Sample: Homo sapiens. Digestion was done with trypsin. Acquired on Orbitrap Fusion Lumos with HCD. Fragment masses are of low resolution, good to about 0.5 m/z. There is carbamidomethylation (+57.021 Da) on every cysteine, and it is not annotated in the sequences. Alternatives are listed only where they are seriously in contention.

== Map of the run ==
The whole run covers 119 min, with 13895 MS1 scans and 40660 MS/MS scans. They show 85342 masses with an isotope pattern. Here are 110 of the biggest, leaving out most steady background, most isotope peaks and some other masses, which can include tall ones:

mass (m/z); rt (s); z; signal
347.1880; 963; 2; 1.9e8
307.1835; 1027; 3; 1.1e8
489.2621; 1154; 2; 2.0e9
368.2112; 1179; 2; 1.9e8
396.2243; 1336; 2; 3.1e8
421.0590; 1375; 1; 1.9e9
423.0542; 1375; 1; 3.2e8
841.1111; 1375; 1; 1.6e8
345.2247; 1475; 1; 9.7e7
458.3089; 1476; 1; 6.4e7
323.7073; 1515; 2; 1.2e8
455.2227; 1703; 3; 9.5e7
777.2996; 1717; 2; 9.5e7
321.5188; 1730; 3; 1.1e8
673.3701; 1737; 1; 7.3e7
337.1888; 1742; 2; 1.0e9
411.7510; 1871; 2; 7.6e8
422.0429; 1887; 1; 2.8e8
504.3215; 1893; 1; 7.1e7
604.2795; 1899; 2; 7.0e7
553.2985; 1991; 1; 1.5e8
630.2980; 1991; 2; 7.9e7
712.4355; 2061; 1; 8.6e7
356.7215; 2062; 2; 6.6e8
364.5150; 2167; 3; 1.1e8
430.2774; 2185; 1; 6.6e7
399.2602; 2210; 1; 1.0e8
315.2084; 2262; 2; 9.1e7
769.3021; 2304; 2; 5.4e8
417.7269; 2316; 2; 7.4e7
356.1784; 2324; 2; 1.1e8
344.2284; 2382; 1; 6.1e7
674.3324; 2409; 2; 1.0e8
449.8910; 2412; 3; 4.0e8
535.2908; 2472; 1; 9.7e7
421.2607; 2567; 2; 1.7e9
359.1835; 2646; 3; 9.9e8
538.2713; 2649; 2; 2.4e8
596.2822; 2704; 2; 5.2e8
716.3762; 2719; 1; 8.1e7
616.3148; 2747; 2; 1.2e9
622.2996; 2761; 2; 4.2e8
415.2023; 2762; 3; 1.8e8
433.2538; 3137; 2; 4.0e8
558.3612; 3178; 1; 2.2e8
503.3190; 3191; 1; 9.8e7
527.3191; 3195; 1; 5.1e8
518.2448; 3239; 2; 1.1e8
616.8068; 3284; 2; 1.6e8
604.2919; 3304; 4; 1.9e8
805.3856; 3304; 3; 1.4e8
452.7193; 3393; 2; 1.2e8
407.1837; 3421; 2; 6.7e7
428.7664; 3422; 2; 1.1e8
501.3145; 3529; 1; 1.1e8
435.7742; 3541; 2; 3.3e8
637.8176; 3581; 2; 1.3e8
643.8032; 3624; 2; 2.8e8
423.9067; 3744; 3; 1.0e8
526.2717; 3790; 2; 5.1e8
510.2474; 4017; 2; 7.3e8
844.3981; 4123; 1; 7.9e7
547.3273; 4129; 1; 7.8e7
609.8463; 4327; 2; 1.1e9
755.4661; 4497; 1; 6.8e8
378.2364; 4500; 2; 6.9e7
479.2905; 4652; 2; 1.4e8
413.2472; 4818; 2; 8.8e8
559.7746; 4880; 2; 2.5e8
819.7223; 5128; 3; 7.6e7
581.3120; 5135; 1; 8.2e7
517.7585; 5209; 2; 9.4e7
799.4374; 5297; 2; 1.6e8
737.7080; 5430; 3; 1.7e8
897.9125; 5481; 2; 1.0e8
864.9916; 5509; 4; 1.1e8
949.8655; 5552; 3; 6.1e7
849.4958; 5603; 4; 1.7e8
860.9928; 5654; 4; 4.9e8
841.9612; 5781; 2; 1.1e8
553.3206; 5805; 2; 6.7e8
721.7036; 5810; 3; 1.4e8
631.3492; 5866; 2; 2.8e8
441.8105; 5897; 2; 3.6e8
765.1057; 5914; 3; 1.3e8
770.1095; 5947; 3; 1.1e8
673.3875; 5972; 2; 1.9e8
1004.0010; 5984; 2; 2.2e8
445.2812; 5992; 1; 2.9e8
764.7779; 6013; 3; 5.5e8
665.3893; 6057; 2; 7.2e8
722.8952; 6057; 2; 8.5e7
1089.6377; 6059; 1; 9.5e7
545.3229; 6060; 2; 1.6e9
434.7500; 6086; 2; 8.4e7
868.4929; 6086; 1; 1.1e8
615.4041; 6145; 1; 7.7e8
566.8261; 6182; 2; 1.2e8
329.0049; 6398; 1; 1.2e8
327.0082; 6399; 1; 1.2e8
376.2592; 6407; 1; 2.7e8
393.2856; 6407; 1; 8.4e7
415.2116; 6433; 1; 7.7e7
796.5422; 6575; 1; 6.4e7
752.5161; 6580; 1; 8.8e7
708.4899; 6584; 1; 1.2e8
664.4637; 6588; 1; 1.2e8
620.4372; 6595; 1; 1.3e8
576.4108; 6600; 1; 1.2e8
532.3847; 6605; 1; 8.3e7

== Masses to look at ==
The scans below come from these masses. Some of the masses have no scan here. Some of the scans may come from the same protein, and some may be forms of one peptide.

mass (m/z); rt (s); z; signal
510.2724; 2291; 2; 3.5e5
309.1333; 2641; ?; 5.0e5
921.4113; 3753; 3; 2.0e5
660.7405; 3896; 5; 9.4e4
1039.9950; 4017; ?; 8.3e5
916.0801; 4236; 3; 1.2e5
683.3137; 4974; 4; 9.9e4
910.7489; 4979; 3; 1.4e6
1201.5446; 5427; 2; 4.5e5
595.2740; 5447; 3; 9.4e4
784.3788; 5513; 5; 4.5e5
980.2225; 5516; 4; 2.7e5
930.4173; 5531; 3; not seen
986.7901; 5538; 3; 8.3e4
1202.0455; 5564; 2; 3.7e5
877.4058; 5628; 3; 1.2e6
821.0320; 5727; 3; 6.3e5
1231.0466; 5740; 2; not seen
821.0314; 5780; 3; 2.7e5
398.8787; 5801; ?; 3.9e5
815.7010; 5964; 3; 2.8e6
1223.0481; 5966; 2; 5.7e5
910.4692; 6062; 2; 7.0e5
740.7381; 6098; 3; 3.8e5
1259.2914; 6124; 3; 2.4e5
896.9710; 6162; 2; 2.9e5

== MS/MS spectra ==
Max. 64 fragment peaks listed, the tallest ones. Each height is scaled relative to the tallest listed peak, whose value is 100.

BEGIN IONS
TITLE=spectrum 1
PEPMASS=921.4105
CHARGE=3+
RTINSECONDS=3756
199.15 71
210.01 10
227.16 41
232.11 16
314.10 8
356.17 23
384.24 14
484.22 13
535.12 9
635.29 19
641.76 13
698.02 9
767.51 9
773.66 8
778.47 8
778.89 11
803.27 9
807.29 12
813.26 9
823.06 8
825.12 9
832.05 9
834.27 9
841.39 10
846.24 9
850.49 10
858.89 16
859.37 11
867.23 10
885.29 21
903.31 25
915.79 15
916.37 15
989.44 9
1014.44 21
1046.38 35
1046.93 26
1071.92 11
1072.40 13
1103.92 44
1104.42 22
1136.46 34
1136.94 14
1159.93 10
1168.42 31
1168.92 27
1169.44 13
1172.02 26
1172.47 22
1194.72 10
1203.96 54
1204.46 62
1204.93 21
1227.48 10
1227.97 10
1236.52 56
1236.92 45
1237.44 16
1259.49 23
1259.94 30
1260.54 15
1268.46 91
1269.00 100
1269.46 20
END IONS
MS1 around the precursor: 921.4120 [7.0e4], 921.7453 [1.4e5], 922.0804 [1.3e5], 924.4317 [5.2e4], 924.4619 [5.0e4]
Annotation: 232.11 y2, 484.22 y8++, 1194.72 y10, 641.76 y11++, 778.89 y13++, 858.89 y14++, 916.37 y15++, 1046.93 y17++, 1103.92 y18++, 1168.42 y19++, 1204.46 y20++, 803.27 y20+++, 1269.00 y21++, 846.24 y21+++, 227.16 b2, 356.17 b3, 199.15 a2, 989.44 y16++ or b17-H2O++
Hits:
#1 LIEAEDNM[Oxidation]NCQM[Oxidation]SNITVTYRDGR 0.99
Source protein: Small nuclear ribonucleoprotein Sm D3 (SNRPD3, P62318)

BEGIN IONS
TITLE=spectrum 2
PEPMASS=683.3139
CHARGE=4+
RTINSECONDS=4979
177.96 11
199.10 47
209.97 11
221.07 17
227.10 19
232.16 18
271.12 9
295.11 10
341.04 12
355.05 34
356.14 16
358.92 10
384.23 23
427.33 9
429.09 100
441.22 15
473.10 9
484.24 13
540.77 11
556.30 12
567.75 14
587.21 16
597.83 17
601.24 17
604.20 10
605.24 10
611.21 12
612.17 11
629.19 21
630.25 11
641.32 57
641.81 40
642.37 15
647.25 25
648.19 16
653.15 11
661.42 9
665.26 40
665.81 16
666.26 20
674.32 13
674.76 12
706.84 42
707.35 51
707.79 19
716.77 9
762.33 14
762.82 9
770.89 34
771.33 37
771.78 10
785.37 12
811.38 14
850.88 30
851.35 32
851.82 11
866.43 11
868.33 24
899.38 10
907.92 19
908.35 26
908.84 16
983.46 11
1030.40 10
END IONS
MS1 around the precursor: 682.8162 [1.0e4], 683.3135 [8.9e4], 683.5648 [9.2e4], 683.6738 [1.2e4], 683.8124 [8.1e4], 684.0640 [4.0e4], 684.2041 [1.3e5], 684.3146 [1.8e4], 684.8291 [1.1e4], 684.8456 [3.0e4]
Against scan 1, this peptide measures about 31.98 Da lighter. Recurring here: that scan's b2, y2 and y11++.
Annotation: 232.16 y2, 866.43 y7, 641.32 y11++, 706.84 y12++, 771.33 y13++, 851.35 y14++, 567.75 y14+++, 908.35 y15++, 227.10 b2, 427.33 b4, 556.30 b5, 785.37 b7, 199.10 a2, 1030.40 b9 or y17++
Hits:
#1 LIEAEDNMNCQMSNITVTYRDGR 0.99
Source protein: Small nuclear ribonucleoprotein Sm D3 (SNRPD3, P62318)

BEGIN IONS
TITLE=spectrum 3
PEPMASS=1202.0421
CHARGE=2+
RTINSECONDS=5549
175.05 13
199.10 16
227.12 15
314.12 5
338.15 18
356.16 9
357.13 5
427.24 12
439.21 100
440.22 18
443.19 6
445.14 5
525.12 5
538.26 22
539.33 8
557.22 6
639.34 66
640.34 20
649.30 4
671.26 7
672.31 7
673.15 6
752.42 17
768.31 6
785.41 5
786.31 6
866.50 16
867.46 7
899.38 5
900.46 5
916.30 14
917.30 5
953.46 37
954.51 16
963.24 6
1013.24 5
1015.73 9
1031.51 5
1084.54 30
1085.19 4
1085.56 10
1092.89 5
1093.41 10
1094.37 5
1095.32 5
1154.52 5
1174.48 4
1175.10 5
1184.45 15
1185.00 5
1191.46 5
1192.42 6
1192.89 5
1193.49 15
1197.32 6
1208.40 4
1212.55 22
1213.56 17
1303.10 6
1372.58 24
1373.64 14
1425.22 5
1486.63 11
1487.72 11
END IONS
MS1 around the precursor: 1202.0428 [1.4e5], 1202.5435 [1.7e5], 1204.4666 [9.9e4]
Annotation: 175.05 y1, 439.21 y3, 639.34 y5, 752.42 y6, 866.50 y7, 953.46 y8, 1084.54 y9, 1212.55 y10, 1372.58 y11, 1486.63 y12, 227.12 b2, 356.16 b3, 427.24 b4, 671.26 b6, 786.31 b7, 1031.51 b9, 1191.46 b10, 768.31 b7-H2O, 899.38 b8-H2O, 900.46 b8-NH3, 1174.48 b10-NH3, 199.10 a2, 338.15 y2 or b3-H2O, 538.26 y4 or b5-H2O, 440.22 y3 iso1, 640.34 y5 iso1, 867.46 y7 iso1, 954.51 y8 iso1, 1213.56 y10 iso1, 1373.64 y11 iso1, 1487.72 y12 iso1
Hits:
#1 LIEAEDN[Deamidated]MNCQMSNITVTYR 0.40
#2 LIEAEDNMN[Deamidated]CQMSNITVTYR 0.20
#3 LIEAEDNMNCQMSNITVTYR at M+1 0.15
#4 another sequence or form 0.25
Source protein: Small nuclear ribonucleoprotein Sm D3 (SNRPD3, P62318), if the peptide is right

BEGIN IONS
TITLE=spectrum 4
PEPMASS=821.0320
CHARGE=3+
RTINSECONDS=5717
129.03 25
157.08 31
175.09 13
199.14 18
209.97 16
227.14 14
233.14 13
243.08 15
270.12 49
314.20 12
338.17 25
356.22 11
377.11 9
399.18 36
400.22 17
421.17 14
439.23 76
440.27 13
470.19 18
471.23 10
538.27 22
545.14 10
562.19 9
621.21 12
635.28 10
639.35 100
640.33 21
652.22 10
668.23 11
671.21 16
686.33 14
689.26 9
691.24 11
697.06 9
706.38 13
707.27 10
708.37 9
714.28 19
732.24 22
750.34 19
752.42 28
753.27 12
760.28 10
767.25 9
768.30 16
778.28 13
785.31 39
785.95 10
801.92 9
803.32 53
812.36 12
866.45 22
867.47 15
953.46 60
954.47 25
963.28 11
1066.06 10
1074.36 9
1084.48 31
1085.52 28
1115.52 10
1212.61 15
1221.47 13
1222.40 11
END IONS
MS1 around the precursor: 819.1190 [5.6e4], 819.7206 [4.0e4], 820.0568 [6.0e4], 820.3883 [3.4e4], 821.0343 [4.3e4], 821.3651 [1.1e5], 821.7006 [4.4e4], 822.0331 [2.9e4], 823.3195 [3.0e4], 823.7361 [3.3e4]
Annotation: 175.09 y1, 338.17 y2, 439.23 y3, 538.27 y4, 639.35 y5, 752.42 y6, 866.45 y7, 953.46 y8, 1084.48 y9, 1212.61 y10, 157.08 b1, 270.12 b2, 399.18 b3, 470.19 b4, 714.28 b6, 689.26 b11++, 421.17 y3-H2O, 129.03 a1, 686.33 a6, 440.27 y3 iso1, 640.33 y5 iso1, 753.27 y6 iso1, 867.47 y7 iso1, 954.47 y8 iso1
Hits:
#1 [Carbamyl]-LIEAEDNM[Oxidation]NCQMSNITVTYR 0.85
#2 another sequence or form 0.15
Source protein: Small nuclear ribonucleoprotein Sm D3 (SNRPD3, P62318)

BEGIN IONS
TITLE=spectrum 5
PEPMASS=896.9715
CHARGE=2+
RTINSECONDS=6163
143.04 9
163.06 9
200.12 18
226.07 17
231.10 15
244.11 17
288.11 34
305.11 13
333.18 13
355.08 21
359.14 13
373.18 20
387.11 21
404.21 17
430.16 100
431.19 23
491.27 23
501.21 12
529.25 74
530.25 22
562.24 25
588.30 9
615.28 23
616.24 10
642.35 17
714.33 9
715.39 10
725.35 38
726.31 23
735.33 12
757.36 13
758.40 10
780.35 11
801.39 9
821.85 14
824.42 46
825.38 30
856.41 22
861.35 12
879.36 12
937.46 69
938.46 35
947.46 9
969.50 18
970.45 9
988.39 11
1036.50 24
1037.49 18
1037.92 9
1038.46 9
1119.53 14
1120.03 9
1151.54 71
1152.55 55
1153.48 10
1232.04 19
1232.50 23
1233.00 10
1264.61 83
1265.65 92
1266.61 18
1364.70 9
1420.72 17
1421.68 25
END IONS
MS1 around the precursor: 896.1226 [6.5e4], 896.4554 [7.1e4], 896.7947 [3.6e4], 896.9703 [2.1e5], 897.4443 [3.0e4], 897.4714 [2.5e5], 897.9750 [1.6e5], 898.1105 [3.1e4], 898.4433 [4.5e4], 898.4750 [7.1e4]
Annotation: 333.18 y3, 404.21 y4, 491.27 y5, 562.24 y6, 725.35 y7, 824.42 y8, 937.46 y9, 1036.50 y10, 1151.54 y11, 1264.61 y12, 1420.72 y14, 143.04 b1, 244.11 b2, 373.18 b3, 430.16 b4, 529.25 b5, 642.35 b6, 757.36 b7, 856.41 b8, 969.50 b9, 387.11 y4-NH3, 226.07 b2-H2O, 355.08 b3-H2O, 501.21 a5, 431.19 b4 iso1, 530.25 b5 iso1, 726.31 y7 iso1, 825.38 y8 iso1, 938.46 y9 iso1, 970.45 b9 iso1, 1037.49 y10 iso1, 1152.55 y11 iso1
Hits:
#1 [Carbamyl]-VTEGVLDVIVYASAADK 0.90
Source protein: RNA-binding protein 47 (RBM47, A0AV96)

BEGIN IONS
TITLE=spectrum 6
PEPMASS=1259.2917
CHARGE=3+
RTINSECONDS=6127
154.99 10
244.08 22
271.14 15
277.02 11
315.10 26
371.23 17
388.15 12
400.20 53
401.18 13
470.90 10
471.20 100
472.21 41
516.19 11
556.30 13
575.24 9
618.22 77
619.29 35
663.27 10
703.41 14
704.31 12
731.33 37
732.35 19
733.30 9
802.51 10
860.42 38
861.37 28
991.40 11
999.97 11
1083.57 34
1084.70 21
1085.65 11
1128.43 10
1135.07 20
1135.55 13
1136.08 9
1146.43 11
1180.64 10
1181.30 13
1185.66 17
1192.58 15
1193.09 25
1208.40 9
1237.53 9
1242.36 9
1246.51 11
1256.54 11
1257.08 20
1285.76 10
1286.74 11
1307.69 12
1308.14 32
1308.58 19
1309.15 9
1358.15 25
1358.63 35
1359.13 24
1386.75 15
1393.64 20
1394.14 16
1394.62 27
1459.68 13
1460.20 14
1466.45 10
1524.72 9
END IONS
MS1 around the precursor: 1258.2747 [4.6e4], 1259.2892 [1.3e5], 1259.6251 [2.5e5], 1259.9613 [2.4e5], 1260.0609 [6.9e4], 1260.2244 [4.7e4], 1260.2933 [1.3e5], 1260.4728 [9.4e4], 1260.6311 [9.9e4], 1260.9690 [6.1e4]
Annotation: 371.23 y3, 556.30 y5, 703.41 y6, 802.51 y7, 1083.57 y10, 1285.76 y12, 999.97 y18++, 1135.07 y21++, 1192.58 y22++, 1257.08 y23++, 1358.15 y25++, 271.14 b2, 400.20 b3, 471.20 b4, 618.22 b5, 731.33 b6, 860.42 b7, 991.40 b8, 1393.64 b12, 1146.43 b10-NH3, 1135.55 a10, 1246.51 b22++ or b11-H2O, 1386.75 y13 or b25-H2O++, 401.18 b3 iso1, 472.21 b4 iso1, 619.29 b5 iso1, 732.35 b6 iso1, 1084.70 y10 iso1
Hits:
#1 [Carbamyl]-INEAFIEMATTEDAQAAVDYYTTTPALVFGKPVR 0.90
Source protein: Matrin-3 (MATR3, P43243)

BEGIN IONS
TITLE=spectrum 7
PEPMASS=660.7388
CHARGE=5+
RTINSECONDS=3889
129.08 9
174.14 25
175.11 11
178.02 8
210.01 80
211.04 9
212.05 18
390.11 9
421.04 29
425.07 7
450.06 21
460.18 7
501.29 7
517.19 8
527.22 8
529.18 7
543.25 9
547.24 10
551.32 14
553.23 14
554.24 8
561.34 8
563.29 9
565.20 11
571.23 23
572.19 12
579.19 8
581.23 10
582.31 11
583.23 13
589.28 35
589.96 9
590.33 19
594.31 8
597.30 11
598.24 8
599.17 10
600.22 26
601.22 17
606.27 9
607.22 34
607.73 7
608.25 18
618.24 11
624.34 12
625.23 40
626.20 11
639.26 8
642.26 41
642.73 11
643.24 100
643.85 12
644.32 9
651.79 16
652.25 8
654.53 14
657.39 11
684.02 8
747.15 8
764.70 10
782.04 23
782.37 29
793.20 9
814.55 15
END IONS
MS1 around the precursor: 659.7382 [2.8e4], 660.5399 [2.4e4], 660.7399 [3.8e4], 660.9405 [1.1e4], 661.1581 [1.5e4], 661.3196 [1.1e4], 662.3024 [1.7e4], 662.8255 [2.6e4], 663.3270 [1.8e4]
Annotation: nothing assigned
Hits: none found

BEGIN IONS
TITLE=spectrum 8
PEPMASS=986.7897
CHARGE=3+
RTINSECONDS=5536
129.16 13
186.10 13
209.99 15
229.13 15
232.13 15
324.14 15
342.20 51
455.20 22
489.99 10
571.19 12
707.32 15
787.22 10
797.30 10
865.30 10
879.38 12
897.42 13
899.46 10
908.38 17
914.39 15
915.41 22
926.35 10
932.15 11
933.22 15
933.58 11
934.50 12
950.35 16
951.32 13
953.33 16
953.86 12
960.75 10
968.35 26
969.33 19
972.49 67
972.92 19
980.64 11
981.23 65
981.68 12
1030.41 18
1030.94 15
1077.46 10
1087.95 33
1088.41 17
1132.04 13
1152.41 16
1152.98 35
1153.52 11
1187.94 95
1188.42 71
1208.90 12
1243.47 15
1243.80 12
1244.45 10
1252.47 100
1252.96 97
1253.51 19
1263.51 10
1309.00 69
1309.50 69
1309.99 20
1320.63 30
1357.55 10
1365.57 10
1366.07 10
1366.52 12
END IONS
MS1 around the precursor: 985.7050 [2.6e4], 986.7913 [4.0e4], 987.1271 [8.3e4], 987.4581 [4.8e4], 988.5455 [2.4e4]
Annotation: nothing assigned
Hits: not identified

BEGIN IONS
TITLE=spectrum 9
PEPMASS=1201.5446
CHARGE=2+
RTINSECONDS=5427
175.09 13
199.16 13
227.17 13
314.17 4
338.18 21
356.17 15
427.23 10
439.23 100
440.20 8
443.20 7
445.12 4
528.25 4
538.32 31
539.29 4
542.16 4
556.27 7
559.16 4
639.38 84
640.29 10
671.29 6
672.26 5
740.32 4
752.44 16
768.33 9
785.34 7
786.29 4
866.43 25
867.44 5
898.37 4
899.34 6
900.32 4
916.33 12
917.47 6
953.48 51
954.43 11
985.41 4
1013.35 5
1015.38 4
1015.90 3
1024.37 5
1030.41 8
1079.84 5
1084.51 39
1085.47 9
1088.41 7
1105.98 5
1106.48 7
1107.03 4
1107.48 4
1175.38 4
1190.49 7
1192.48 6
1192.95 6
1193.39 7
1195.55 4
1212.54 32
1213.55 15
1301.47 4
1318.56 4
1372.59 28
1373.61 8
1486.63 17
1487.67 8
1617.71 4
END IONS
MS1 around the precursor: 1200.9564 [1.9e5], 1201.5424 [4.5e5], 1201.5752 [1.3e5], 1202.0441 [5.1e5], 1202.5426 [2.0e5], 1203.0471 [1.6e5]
Relative to scan 2, this peptide measures about 328.15 Da lighter. Shared peaks include that scan's b2, b4, b5 and b7. Shifted by that mass: that scan's y7 to 538.32 (y4 here).
Annotation: 175.09 y1, 439.23 y3, 538.32 y4, 639.38 y5, 752.44 y6, 866.43 y7, 953.48 y8, 1084.51 y9, 1212.54 y10, 1372.59 y11, 1486.63 y12, 1617.71 y13, 1088.41 y18++, 227.17 b2, 356.17 b3, 427.23 b4, 556.27 b5, 671.29 b6, 785.34 b7, 916.33 b8, 1030.41 b9, 1190.49 b10, 1318.56 b11, 1195.55 y10-NH3, 768.33 b7-NH3, 898.37 b8-H2O, 899.34 b8-NH3, 1013.35 b9-NH3, 1301.47 b11-NH3, 199.16 a2, 528.25 a5, 338.18 y2 or b3-H2O, 1192.48 precursor-H2O++, 440.20 y3 iso1, 640.29 y5 iso1, 786.29 b7 iso1, 867.44 y7 iso1, 900.32 b8-NH3 iso1, 917.47 b8 iso1, 954.43 y8 iso1, 1085.47 y9 iso1, 1213.55 y10 iso1, 1373.61 y11 iso1, 1487.67 y12 iso1
Hits:
#1 LIEAEDNMNCQMSNITVTYR 0.99
Source protein: Small nuclear ribonucleoprotein Sm D3 (SNRPD3, P62318)

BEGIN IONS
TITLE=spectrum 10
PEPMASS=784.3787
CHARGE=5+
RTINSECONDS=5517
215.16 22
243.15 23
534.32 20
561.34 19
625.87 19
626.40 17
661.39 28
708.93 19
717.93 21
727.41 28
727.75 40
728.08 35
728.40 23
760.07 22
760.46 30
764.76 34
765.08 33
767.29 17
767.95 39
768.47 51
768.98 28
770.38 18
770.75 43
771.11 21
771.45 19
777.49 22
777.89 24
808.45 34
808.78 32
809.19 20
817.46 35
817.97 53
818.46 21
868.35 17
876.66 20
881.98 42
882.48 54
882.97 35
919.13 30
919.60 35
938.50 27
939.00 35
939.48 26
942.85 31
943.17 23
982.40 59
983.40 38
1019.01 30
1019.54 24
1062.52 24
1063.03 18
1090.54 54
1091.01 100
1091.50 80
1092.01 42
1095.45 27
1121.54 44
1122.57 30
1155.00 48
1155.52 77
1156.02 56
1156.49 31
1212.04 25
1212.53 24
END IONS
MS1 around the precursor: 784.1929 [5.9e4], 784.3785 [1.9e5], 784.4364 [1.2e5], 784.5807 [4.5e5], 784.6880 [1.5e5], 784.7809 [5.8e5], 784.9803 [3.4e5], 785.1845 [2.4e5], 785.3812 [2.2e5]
Annotation: 1121.54 y9, 561.34 y9++, 767.95 y13++, 817.46 y14++, 881.98 y15++, 938.50 y16++, 1019.01 y17++, 1062.52 y18++, 1091.01 y19++, 727.75 y19+++, 1155.52 y20++, 770.75 y20+++, 1212.04 y21++, 808.45 y21+++, 868.35 b8, 982.40 b9, 1095.45 b10, 534.32 b5-H2O, 983.40 b9 iso1, 1122.57 y9 iso1
Hits:
#1 EDAVHAMNNLNGTELEGSCLEVTLAKPVDKEQYSR 0.90
Source protein: RNA-binding protein 47 (RBM47, A0AV96)

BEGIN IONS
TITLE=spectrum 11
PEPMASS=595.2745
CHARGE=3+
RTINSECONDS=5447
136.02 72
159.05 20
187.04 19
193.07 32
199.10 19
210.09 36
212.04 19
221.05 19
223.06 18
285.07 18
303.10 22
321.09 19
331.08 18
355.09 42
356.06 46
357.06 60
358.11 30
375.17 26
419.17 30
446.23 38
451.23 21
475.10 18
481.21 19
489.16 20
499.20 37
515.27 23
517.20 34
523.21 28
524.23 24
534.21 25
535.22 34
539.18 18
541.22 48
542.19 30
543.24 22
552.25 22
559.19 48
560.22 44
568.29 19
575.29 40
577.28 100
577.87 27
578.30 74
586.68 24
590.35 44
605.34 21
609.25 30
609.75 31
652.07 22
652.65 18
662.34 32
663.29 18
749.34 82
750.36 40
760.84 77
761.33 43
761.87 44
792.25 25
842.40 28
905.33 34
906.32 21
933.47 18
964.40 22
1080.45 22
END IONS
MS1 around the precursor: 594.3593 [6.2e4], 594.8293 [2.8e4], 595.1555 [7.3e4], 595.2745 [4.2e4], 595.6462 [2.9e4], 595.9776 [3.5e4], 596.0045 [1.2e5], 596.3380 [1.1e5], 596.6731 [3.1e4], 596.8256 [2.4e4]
Annotation: 375.17 y3, 446.23 y4, 575.29 y5, 933.47 y8, 1080.45 y9, 609.75 y10++, 760.84 y13++, 842.40 y14++, 321.09 b3, 605.34 b10++, 303.10 b3-H2O, 541.22 b9++ or y9++, 136.02 imm(Y)
Hits:
#1 [Carbamyl]-GYGFVHFETQEAAER 0.75
#2 another sequence or form 0.25
Source protein: Polyadenylate-binding protein 1 (PABPC1, P11940), if the peptide is right

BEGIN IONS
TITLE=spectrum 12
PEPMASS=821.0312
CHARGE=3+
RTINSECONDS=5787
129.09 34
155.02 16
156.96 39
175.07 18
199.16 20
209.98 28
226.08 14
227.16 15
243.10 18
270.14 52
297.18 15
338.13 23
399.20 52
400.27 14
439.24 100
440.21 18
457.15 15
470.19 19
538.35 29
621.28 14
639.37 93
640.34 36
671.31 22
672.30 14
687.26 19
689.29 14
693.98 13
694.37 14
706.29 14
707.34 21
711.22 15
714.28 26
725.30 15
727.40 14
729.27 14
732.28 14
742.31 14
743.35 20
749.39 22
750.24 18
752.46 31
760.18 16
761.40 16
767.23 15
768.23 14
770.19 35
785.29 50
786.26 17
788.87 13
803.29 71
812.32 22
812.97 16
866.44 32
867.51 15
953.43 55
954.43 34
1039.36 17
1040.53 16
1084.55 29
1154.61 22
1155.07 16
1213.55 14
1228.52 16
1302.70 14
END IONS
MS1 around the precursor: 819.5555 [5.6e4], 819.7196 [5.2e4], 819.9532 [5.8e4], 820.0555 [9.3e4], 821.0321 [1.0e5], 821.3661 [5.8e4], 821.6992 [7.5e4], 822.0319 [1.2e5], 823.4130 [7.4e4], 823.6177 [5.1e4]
Same precursor as scan 4. Shared peaks include that scan's y2, y3, y4, y5, y6, y7, y8 and y9.
Annotation: 175.07 y1, 338.13 y2, 439.24 y3, 538.35 y4, 639.37 y5, 752.46 y6, 866.44 y7, 953.43 y8, 1084.55 y9, 687.26 y11++, 270.14 b2, 399.20 b3, 470.19 b4, 714.28 b6, 689.29 b11++, 621.28 y5-H2O, 129.09 a1, 156.96 b1 or y1-H2O, 400.27 b3 iso1, 440.21 y3 iso1, 640.34 y5 iso1, 867.51 y7 iso1, 954.43 y8 iso1
Hits:
#1 [Carbamyl]-LIEAEDNM[Oxidation]NCQMSNITVTYR 0.75
#2 [Carbamyl]-LIEAEDNMNCQM[Oxidation]SNITVTYR 0.15
Source protein: Small nuclear ribonucleoprotein Sm D3 (SNRPD3, P62318)

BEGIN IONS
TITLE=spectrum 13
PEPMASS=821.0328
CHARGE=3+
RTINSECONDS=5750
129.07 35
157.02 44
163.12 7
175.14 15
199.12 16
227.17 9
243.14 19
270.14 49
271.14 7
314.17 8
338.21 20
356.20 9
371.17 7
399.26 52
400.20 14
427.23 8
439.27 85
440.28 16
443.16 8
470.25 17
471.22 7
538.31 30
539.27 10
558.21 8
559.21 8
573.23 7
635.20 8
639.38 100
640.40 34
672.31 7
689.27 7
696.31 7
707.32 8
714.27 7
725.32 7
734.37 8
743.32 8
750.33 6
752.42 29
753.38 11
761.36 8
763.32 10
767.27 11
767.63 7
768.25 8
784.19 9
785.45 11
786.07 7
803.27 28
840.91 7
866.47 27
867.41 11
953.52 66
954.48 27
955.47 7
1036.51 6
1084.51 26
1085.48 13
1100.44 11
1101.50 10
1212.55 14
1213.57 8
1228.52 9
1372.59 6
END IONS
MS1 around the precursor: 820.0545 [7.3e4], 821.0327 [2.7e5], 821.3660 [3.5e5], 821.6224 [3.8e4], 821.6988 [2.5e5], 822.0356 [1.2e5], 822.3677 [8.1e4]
The same precursor as scan 4. Recurring here: that scan's y3, y4, y5, y6, y7, y8, y9 and y10.
Annotation: 175.14 y1, 338.21 y2, 439.27 y3, 538.31 y4, 639.38 y5, 752.42 y6, 866.47 y7, 953.52 y8, 1084.51 y9, 1212.55 y10, 1372.59 y11, 157.02 b1, 270.14 b2, 399.26 b3, 470.25 b4, 714.27 b6, 689.27 b11++, 734.37 y6-H2O, 696.31 b6-H2O, 129.07 a1, 371.17 a3, 400.20 b3 iso1, 440.28 y3 iso1, 471.22 b4 iso1, 539.27 y4 iso1, 640.40 y5 iso1, 753.38 y6 iso1, 867.41 y7 iso1, 954.48 y8 iso1, 1085.48 y9 iso1, 1213.57 y10 iso1
Hits:
#1 [Carbamyl]-LIEAEDNM[Oxidation]NCQMSNITVTYR 0.85
#2 another sequence or form 0.15
Source protein: Small nuclear ribonucleoprotein Sm D3 (SNRPD3, P62318)

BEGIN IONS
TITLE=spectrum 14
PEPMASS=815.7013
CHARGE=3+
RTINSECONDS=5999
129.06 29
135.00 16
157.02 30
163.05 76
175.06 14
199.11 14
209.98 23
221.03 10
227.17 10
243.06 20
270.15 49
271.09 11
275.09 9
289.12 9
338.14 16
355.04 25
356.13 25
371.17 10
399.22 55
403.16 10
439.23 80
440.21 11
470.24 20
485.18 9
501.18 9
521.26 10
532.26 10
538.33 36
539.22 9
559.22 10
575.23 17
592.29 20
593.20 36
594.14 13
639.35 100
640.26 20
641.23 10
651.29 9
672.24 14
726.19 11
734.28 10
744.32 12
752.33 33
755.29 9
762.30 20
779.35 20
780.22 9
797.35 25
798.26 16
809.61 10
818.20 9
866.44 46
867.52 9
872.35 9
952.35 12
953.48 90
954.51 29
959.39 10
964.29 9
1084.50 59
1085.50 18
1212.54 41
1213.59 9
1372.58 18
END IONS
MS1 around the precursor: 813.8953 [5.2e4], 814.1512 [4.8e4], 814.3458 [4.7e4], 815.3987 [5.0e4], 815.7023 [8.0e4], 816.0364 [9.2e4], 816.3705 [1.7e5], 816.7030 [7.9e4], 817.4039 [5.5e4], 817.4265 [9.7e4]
Compared with scan 4, the neutral mass is about 15.99 Da lighter. The peaks in common include that scan's y3, y4, y5, y6, y7, y8, y9 and y10.
Annotation: 175.06 y1, 338.14 y2, 439.23 y3, 538.33 y4, 639.35 y5, 752.33 y6, 866.44 y7, 953.48 y8, 1084.50 y9, 1212.54 y10, 1372.58 y11, 744.32 y12++, 157.02 b1, 270.15 b2, 399.22 b3, 470.24 b4, 959.39 b8, 521.26 y4-NH3, 672.24 b11-H2O++, 129.06 a1, 371.17 a3, 440.21 y3 iso1, 539.22 y4 iso1, 640.26 y5 iso1, 867.52 y7 iso1, 1085.50 y9 iso1, 1213.59 y10 iso1
Hits:
#1 [Carbamyl]-LIEAEDNMNCQMSNITVTYR 0.85
#2 another sequence or form 0.15
Source protein: Small nuclear ribonucleoprotein Sm D3 (SNRPD3, P62318)

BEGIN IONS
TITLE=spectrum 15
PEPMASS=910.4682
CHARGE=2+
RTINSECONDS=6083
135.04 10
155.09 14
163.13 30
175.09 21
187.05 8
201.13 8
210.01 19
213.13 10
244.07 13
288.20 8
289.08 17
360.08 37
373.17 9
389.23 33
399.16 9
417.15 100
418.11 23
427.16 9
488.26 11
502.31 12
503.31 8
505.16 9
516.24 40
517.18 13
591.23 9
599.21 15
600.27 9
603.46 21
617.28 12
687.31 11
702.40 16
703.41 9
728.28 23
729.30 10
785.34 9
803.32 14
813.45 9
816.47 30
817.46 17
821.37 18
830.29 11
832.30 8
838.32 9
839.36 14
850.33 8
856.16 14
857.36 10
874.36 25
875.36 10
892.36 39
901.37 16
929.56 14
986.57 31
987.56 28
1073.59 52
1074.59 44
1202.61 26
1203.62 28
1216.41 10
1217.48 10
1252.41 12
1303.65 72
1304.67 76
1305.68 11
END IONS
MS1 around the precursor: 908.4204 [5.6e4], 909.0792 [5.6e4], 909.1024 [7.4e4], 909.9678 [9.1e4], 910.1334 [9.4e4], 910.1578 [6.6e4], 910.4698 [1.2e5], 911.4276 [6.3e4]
Annotation: 288.20 y2, 389.23 y3, 502.31 y4, 603.46 y5, 702.40 y6, 816.47 y7, 929.56 y8, 986.57 y9, 1073.59 y10, 1202.61 y11, 1303.65 y12, 418.11 b4, 517.18 b5, 1217.48 b12, 175.09 y1 or b1, 901.37 precursor-H2O++, 703.41 y6 iso1, 817.46 y7 iso1, 1074.59 y10 iso1
Hits:
#1 [Carbamyl]-MDAGVTESGLNVTLTIR 0.60
#2 another sequence or form 0.40
Source protein: Poly(rC)-binding protein 1 (PCBP1, Q15365), if the peptide is right

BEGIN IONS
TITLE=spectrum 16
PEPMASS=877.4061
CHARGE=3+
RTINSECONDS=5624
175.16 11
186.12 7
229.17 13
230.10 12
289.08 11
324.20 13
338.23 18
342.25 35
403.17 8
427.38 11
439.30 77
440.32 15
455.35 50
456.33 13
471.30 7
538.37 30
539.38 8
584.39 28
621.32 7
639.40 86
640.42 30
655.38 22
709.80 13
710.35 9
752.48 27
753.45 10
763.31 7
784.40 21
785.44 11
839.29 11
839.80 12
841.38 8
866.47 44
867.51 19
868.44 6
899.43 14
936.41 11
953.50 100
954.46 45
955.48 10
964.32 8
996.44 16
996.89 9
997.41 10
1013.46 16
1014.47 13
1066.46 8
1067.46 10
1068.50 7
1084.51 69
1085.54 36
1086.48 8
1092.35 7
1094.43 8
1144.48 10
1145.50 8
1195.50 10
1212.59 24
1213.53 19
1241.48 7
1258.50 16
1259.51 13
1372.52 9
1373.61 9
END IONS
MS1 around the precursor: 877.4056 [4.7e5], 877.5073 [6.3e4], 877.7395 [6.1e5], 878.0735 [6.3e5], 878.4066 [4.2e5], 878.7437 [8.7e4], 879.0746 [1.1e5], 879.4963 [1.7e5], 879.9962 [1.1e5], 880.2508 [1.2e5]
Against scan 14, the neutral mass is about 185.11 Da heavier. The peaks in common include that scan's y4, y5, y6, y7, y8, y9, y10 and y11. Moved by the same mass: scan 14's b1 to 342.25 (b3 here), b2 to 455.35 (b4 here), b3 to 584.39 (b5 here), b4 to 655.38 (b6 here), b8 to 1144.48 (b10 here).
Annotation: 175.16 y1, 338.23 y2, 439.30 y3, 538.37 y4, 639.40 y5, 752.48 y6, 866.47 y7, 953.50 y8, 1084.51 y9, 1212.59 y10, 1372.52 y11, 229.17 b2, 342.25 b3, 455.35 b4, 584.39 b5, 655.38 b6, 784.40 b7, 899.43 b8, 1013.46 b9, 1144.48 b10, 1258.50 b11, 709.80 b12++, 839.80 b14++, 996.89 b17++, 936.41 y8-NH3, 1066.46 y9-H2O, 1067.46 y9-NH3, 1195.50 y10-NH3, 324.20 b3-H2O, 1241.48 b11-NH3, 440.32 y3 iso1, 456.33 b4 iso1, 539.38 y4 iso1, 640.42 y5 iso1, 753.45 y6 iso1, 785.44 b7 iso1, 867.51 y7 iso1, 954.46 y8 iso1, 1014.47 b9 iso1, 1068.50 y9-NH3 iso1, 1085.54 y9 iso1, 1145.50 b10 iso1, 1213.53 y10 iso1, 1259.51 b11 iso1, 1373.61 y11 iso1
Hits:
#1 [Carbamyl]-GKLIEAEDNMNCQMSNITVTYR 0.50
#2 another sequence or form 0.50
Source protein: Small nuclear ribonucleoprotein Sm D3 (SNRPD3, P62318), if the peptide is right

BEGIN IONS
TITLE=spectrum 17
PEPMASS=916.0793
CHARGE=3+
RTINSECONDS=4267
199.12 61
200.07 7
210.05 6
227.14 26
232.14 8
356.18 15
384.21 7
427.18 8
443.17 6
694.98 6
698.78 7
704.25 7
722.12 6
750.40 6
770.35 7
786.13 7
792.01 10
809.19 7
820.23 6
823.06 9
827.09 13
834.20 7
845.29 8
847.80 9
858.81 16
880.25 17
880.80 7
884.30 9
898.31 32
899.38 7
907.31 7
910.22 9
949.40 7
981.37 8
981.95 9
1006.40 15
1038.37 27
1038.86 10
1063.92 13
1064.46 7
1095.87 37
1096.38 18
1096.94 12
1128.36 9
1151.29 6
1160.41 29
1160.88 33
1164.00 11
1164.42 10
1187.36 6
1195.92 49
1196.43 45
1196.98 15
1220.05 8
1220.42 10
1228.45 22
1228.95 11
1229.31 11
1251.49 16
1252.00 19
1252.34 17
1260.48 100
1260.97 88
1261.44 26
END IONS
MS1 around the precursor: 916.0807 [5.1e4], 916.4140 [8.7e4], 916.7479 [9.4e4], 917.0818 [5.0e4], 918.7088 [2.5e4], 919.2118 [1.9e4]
Compared with scan 1, the neutral mass is about 15.99 Da lighter. Shared peaks include scan 1's b2, b3, y2 and y14++. Shifted by that mass, divided by the ion's charge: scan 1's y18++ to 1095.87, y19++ to 1160.88.
Annotation: 232.14 y2, 384.21 y6++, 858.81 y14++, 1038.37 y17++, 1095.87 y18++, 1160.88 y19++, 1195.92 y20++, 1260.48 y21++, 227.14 b2, 356.18 b3, 427.18 b4, 750.40 y6-NH3, 949.40 y8-H2O, 1251.49 y21-H2O++, 898.31 b8-H2O, 199.12 a2, 981.37 y16++ or b17-H2O++, 910.22 precursor-H2O+++
Hits:
#1 LIEAEDNMNCQM[Oxidation]SNITVTYRDGR 0.85
#2 another sequence or form 0.15
Source protein: Small nuclear ribonucleoprotein Sm D3 (SNRPD3, P62318)

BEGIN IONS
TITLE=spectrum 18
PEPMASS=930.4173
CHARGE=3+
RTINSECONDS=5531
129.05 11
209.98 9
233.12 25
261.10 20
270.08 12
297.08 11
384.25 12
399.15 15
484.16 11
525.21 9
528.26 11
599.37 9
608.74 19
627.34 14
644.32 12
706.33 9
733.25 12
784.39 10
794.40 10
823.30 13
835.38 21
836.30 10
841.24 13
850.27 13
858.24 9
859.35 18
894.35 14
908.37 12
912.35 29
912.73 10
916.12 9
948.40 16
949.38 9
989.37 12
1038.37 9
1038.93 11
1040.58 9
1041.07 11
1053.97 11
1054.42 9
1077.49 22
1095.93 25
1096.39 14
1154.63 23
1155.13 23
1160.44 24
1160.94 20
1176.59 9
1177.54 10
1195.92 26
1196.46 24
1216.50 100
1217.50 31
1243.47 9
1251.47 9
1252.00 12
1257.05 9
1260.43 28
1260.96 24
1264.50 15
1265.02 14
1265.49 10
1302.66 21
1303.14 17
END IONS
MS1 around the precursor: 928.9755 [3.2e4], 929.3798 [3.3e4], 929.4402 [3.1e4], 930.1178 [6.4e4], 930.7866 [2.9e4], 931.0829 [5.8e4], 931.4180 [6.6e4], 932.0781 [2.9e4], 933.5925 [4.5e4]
Annotation: 384.25 y6++, 859.35 y14++, 916.12 y15++, 1038.93 y17++, 1095.93 y18++, 1160.44 y19++, 1195.92 y20++, 1260.43 y21++, 270.08 b2, 399.15 b3, 599.37 b5, 912.35 b15++, 1176.59 y10-H2O, 1177.54 y10-NH3, 1216.50 b10-NH3, 129.05 a1, 1217.50 b10-NH3 iso1
Hits:
#1 [Carbamyl]-LIEAEDNMNCQM[Oxidation]SNITVTYRDGR 0.25
#2 [Carbamyl]-LIEAEDNM[Oxidation]NCQMSNITVTYRDGR 0.10
#3 another sequence or form 0.65
Source protein: Small nuclear ribonucleoprotein Sm D3 (SNRPD3, P62318), if the peptide is right

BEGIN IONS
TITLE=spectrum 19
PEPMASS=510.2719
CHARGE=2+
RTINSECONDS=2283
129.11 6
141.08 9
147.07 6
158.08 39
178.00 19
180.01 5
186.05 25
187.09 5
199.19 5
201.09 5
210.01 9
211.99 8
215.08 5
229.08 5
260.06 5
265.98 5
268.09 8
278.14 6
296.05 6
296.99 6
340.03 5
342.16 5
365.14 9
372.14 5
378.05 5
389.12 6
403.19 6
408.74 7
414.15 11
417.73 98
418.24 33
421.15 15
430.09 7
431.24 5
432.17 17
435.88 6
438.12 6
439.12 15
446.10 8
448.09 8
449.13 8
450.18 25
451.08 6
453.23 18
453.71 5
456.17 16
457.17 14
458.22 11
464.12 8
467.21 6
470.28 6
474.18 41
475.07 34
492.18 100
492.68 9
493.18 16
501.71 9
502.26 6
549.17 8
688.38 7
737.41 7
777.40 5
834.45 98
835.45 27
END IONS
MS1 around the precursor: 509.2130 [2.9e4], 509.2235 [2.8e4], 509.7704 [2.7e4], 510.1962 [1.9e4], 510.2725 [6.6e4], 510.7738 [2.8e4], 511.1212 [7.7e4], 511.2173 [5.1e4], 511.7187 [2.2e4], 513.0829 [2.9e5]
Annotation: 147.07 y1, 278.14 y2, 365.14 y3, 737.41 y6, 834.45 y7, 417.73 y7++, 453.23 y8++, 186.05 b2, 414.15 b4, 129.11 y1-H2O, 260.06 y2-H2O, 158.08 a2, 835.45 y7 iso1
Hits:
#1 NAPMLKSMK 0.99
Source protein: Small nuclear ribonucleoprotein Sm D3 (SNRPD3, P62318)

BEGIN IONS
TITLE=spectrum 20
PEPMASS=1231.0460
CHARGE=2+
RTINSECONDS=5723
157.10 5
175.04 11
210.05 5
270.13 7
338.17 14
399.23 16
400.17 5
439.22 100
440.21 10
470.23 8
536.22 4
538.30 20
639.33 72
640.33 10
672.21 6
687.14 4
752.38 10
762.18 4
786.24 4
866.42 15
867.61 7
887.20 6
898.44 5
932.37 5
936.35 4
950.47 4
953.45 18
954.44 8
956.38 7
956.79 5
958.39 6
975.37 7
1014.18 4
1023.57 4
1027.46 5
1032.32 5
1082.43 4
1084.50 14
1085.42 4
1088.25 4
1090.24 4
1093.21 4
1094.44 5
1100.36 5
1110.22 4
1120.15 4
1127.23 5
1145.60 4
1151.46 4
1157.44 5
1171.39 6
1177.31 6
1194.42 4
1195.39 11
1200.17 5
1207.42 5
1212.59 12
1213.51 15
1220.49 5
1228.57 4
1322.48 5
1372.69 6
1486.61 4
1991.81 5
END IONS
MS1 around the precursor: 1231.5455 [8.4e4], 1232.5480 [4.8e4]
The same neutral mass as scan 13, in a different charge state and at about the same time. Recurring here: scan 13's y4, y5, y6, y7, y8, y9, y10 and y11.
Annotation: 175.04 y1, 338.17 y2, 439.22 y3, 538.30 y4, 639.33 y5, 752.38 y6, 866.42 y7, 953.45 y8, 1084.50 y9, 1212.59 y10, 1372.69 y11, 1486.61 y12, 1991.81 y16, 270.13 b2, 399.23 b3, 470.23 b4, 975.37 b8, 958.39 b8-NH3, 400.17 b3 iso1, 440.21 y3 iso1, 640.33 y5 iso1, 867.61 y7 iso1, 954.44 y8 iso1, 1085.42 y9 iso1
Hits:
#1 [Carbamyl]-LIEAEDNM[Oxidation]NCQMSNITVTYR 0.85
#2 another sequence or form 0.15
Source protein: Small nuclear ribonucleoprotein Sm D3 (SNRPD3, P62318)

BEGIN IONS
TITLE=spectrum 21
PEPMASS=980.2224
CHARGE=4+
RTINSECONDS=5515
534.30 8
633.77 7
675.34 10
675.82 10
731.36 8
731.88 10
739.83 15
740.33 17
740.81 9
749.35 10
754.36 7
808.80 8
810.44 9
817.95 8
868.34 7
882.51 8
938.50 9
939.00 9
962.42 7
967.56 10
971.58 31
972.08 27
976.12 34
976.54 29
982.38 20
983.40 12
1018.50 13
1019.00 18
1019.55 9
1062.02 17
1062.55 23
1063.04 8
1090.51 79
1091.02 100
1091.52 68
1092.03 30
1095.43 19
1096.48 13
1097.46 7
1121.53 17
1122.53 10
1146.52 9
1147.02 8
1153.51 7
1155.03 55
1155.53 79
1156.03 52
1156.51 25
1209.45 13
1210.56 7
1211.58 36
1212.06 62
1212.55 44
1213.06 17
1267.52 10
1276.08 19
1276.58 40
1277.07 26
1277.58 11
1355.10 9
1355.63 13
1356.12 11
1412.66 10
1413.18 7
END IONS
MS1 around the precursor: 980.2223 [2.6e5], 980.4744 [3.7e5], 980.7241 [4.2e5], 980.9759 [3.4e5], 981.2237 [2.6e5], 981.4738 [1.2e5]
The same neutral mass as scan 10, at another charge and at about the same time. Recurring here: that scan's b9, b10, y9, y16++, y17++, y19++, y20++ and y21++.
Annotation: 810.44 y6, 1121.53 y9, 938.50 y16++, 1019.00 y17++, 1062.02 y18++, 1091.02 y19++, 1155.53 y20++, 1212.06 y21++, 1276.58 y22++, 1355.63 y24++, 1412.66 y25++, 754.36 b7, 868.34 b8, 982.38 b9, 1095.43 b10, 1209.45 b11, 633.77 b12++, 534.30 b5-H2O, 983.40 b9 iso1, 1096.48 b10 iso1, 1122.53 y9 iso1, 1210.56 b11 iso1
Hits:
#1 EDAVHAMNNLNGTELEGSCLEVTLAKPVDKEQYSR 0.90
Source protein: RNA-binding protein 47 (RBM47, A0AV96)

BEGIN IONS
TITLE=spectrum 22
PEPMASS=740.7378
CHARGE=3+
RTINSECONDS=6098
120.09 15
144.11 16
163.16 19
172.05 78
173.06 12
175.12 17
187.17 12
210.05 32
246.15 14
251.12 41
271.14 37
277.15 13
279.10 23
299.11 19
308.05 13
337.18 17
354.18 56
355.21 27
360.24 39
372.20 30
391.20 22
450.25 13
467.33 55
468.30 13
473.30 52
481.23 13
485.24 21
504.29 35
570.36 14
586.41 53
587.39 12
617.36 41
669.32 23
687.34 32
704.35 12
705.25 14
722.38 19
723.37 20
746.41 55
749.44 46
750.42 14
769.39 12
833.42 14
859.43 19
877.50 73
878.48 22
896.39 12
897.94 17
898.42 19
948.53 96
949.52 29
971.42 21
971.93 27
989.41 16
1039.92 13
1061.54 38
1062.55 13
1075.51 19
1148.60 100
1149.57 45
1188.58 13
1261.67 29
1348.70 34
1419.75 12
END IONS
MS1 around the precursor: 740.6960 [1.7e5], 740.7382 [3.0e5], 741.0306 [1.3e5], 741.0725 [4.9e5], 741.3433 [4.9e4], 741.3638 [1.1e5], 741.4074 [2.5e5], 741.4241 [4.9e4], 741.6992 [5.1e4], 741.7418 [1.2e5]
Annotation: 175.12 y1, 246.15 y2, 360.24 y3, 473.30 y4, 586.41 y5, 749.44 y6, 877.50 y7, 948.53 y8, 1061.54 y9, 1148.60 y10, 1261.67 y11, 1348.70 y12, 1419.75 y13, 746.41 y14++, 172.05 b1, 271.14 b2, 372.20 b3, 485.24 b4, 354.18 b3-H2O, 467.33 b4-H2O, 144.11 a1, 859.43 y17-H2O++ or y7-H2O, 468.30 b4-H2O iso1, 587.39 y5 iso1, 750.42 y6 iso1, 878.48 y7 iso1, 949.52 y8 iso1, 1062.55 y9 iso1, 1149.57 y10 iso1
Hits:
#1 [Carbamyl]-QVTITGSAASISLAQYLINAR 0.90
Source protein: Poly(rC)-binding protein 1 (PCBP1, Q15365)

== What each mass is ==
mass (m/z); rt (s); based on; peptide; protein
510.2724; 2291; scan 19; NAPMLKSMK; SNRPD3
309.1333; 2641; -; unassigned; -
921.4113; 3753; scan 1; LIEAEDNM[Oxidation]NCQM[Oxidation]SNITVTYRDGR; SNRPD3
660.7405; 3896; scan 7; unassigned; -
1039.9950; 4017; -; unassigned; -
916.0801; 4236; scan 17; LIEAEDNMNCQM[Oxidation]SNITVTYRDGR; SNRPD3
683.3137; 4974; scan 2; LIEAEDNMNCQMSNITVTYRDGR; SNRPD3
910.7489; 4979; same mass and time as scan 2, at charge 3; LIEAEDNMNCQMSNITVTYRDGR; SNRPD3
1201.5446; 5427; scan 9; LIEAEDNMNCQMSNITVTYR; SNRPD3
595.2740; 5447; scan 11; [Carbamyl]-GYGFVHFETQEAAER (uncertain); PABPC1, if the peptide is right
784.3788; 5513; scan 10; EDAVHAMNNLNGTELEGSCLEVTLAKPVDKEQYSR; RBM47
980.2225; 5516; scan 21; EDAVHAMNNLNGTELEGSCLEVTLAKPVDKEQYSR; RBM47
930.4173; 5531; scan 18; [Carbamyl]-LIEAEDNMNCQM[Oxidation]SNITVTYRDGR (only a guess); SNRPD3, if the peptide is right
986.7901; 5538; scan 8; unassigned; -
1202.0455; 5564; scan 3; LIEAEDN[Deamidated]MNCQMSNITVTYR (only a guess); SNRPD3, if the peptide is right
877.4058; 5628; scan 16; [Carbamyl]-GKLIEAEDNMNCQMSNITVTYR (uncertain); SNRPD3, if the peptide is right
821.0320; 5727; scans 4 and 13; [Carbamyl]-LIEAEDNM[Oxidation]NCQMSNITVTYR; SNRPD3
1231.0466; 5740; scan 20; [Carbamyl]-LIEAEDNM[Oxidation]NCQMSNITVTYR; SNRPD3
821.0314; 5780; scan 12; [Carbamyl]-LIEAEDNM[Oxidation]NCQMSNITVTYR (site uncertain); SNRPD3
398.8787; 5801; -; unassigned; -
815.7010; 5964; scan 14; [Carbamyl]-LIEAEDNMNCQMSNITVTYR; SNRPD3
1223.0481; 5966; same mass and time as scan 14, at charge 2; [Carbamyl]-LIEAEDNMNCQMSNITVTYR; SNRPD3
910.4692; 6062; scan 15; [Carbamyl]-MDAGVTESGLNVTLTIR (uncertain); PCBP1, if the peptide is right
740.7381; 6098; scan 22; [Carbamyl]-QVTITGSAASISLAQYLINAR; PCBP1
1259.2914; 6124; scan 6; [Carbamyl]-INEAFIEMATTEDAQAAVDYYTTTPALVFGKPVR; MATR3
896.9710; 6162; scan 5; [Carbamyl]-VTEGVLDVIVYASAADK; RBM47

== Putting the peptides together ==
- Scans 1, 2, 4, 9, 12, 13, 14, 17, 19 and 20: 3 peptides of Small nuclear ribonucleoprotein Sm D3 (SNRPD3, P62318). These scans cover residues 32-54 and 79-87 of its 126 residues. Scans 3, 16 and 18 may belong here too.
- Scans 5, 10 and 21: 2 peptides of RNA-binding protein 47 (RBM47, A0AV96). These scans cover residues 174-190 and 292-326 of its 593 residues.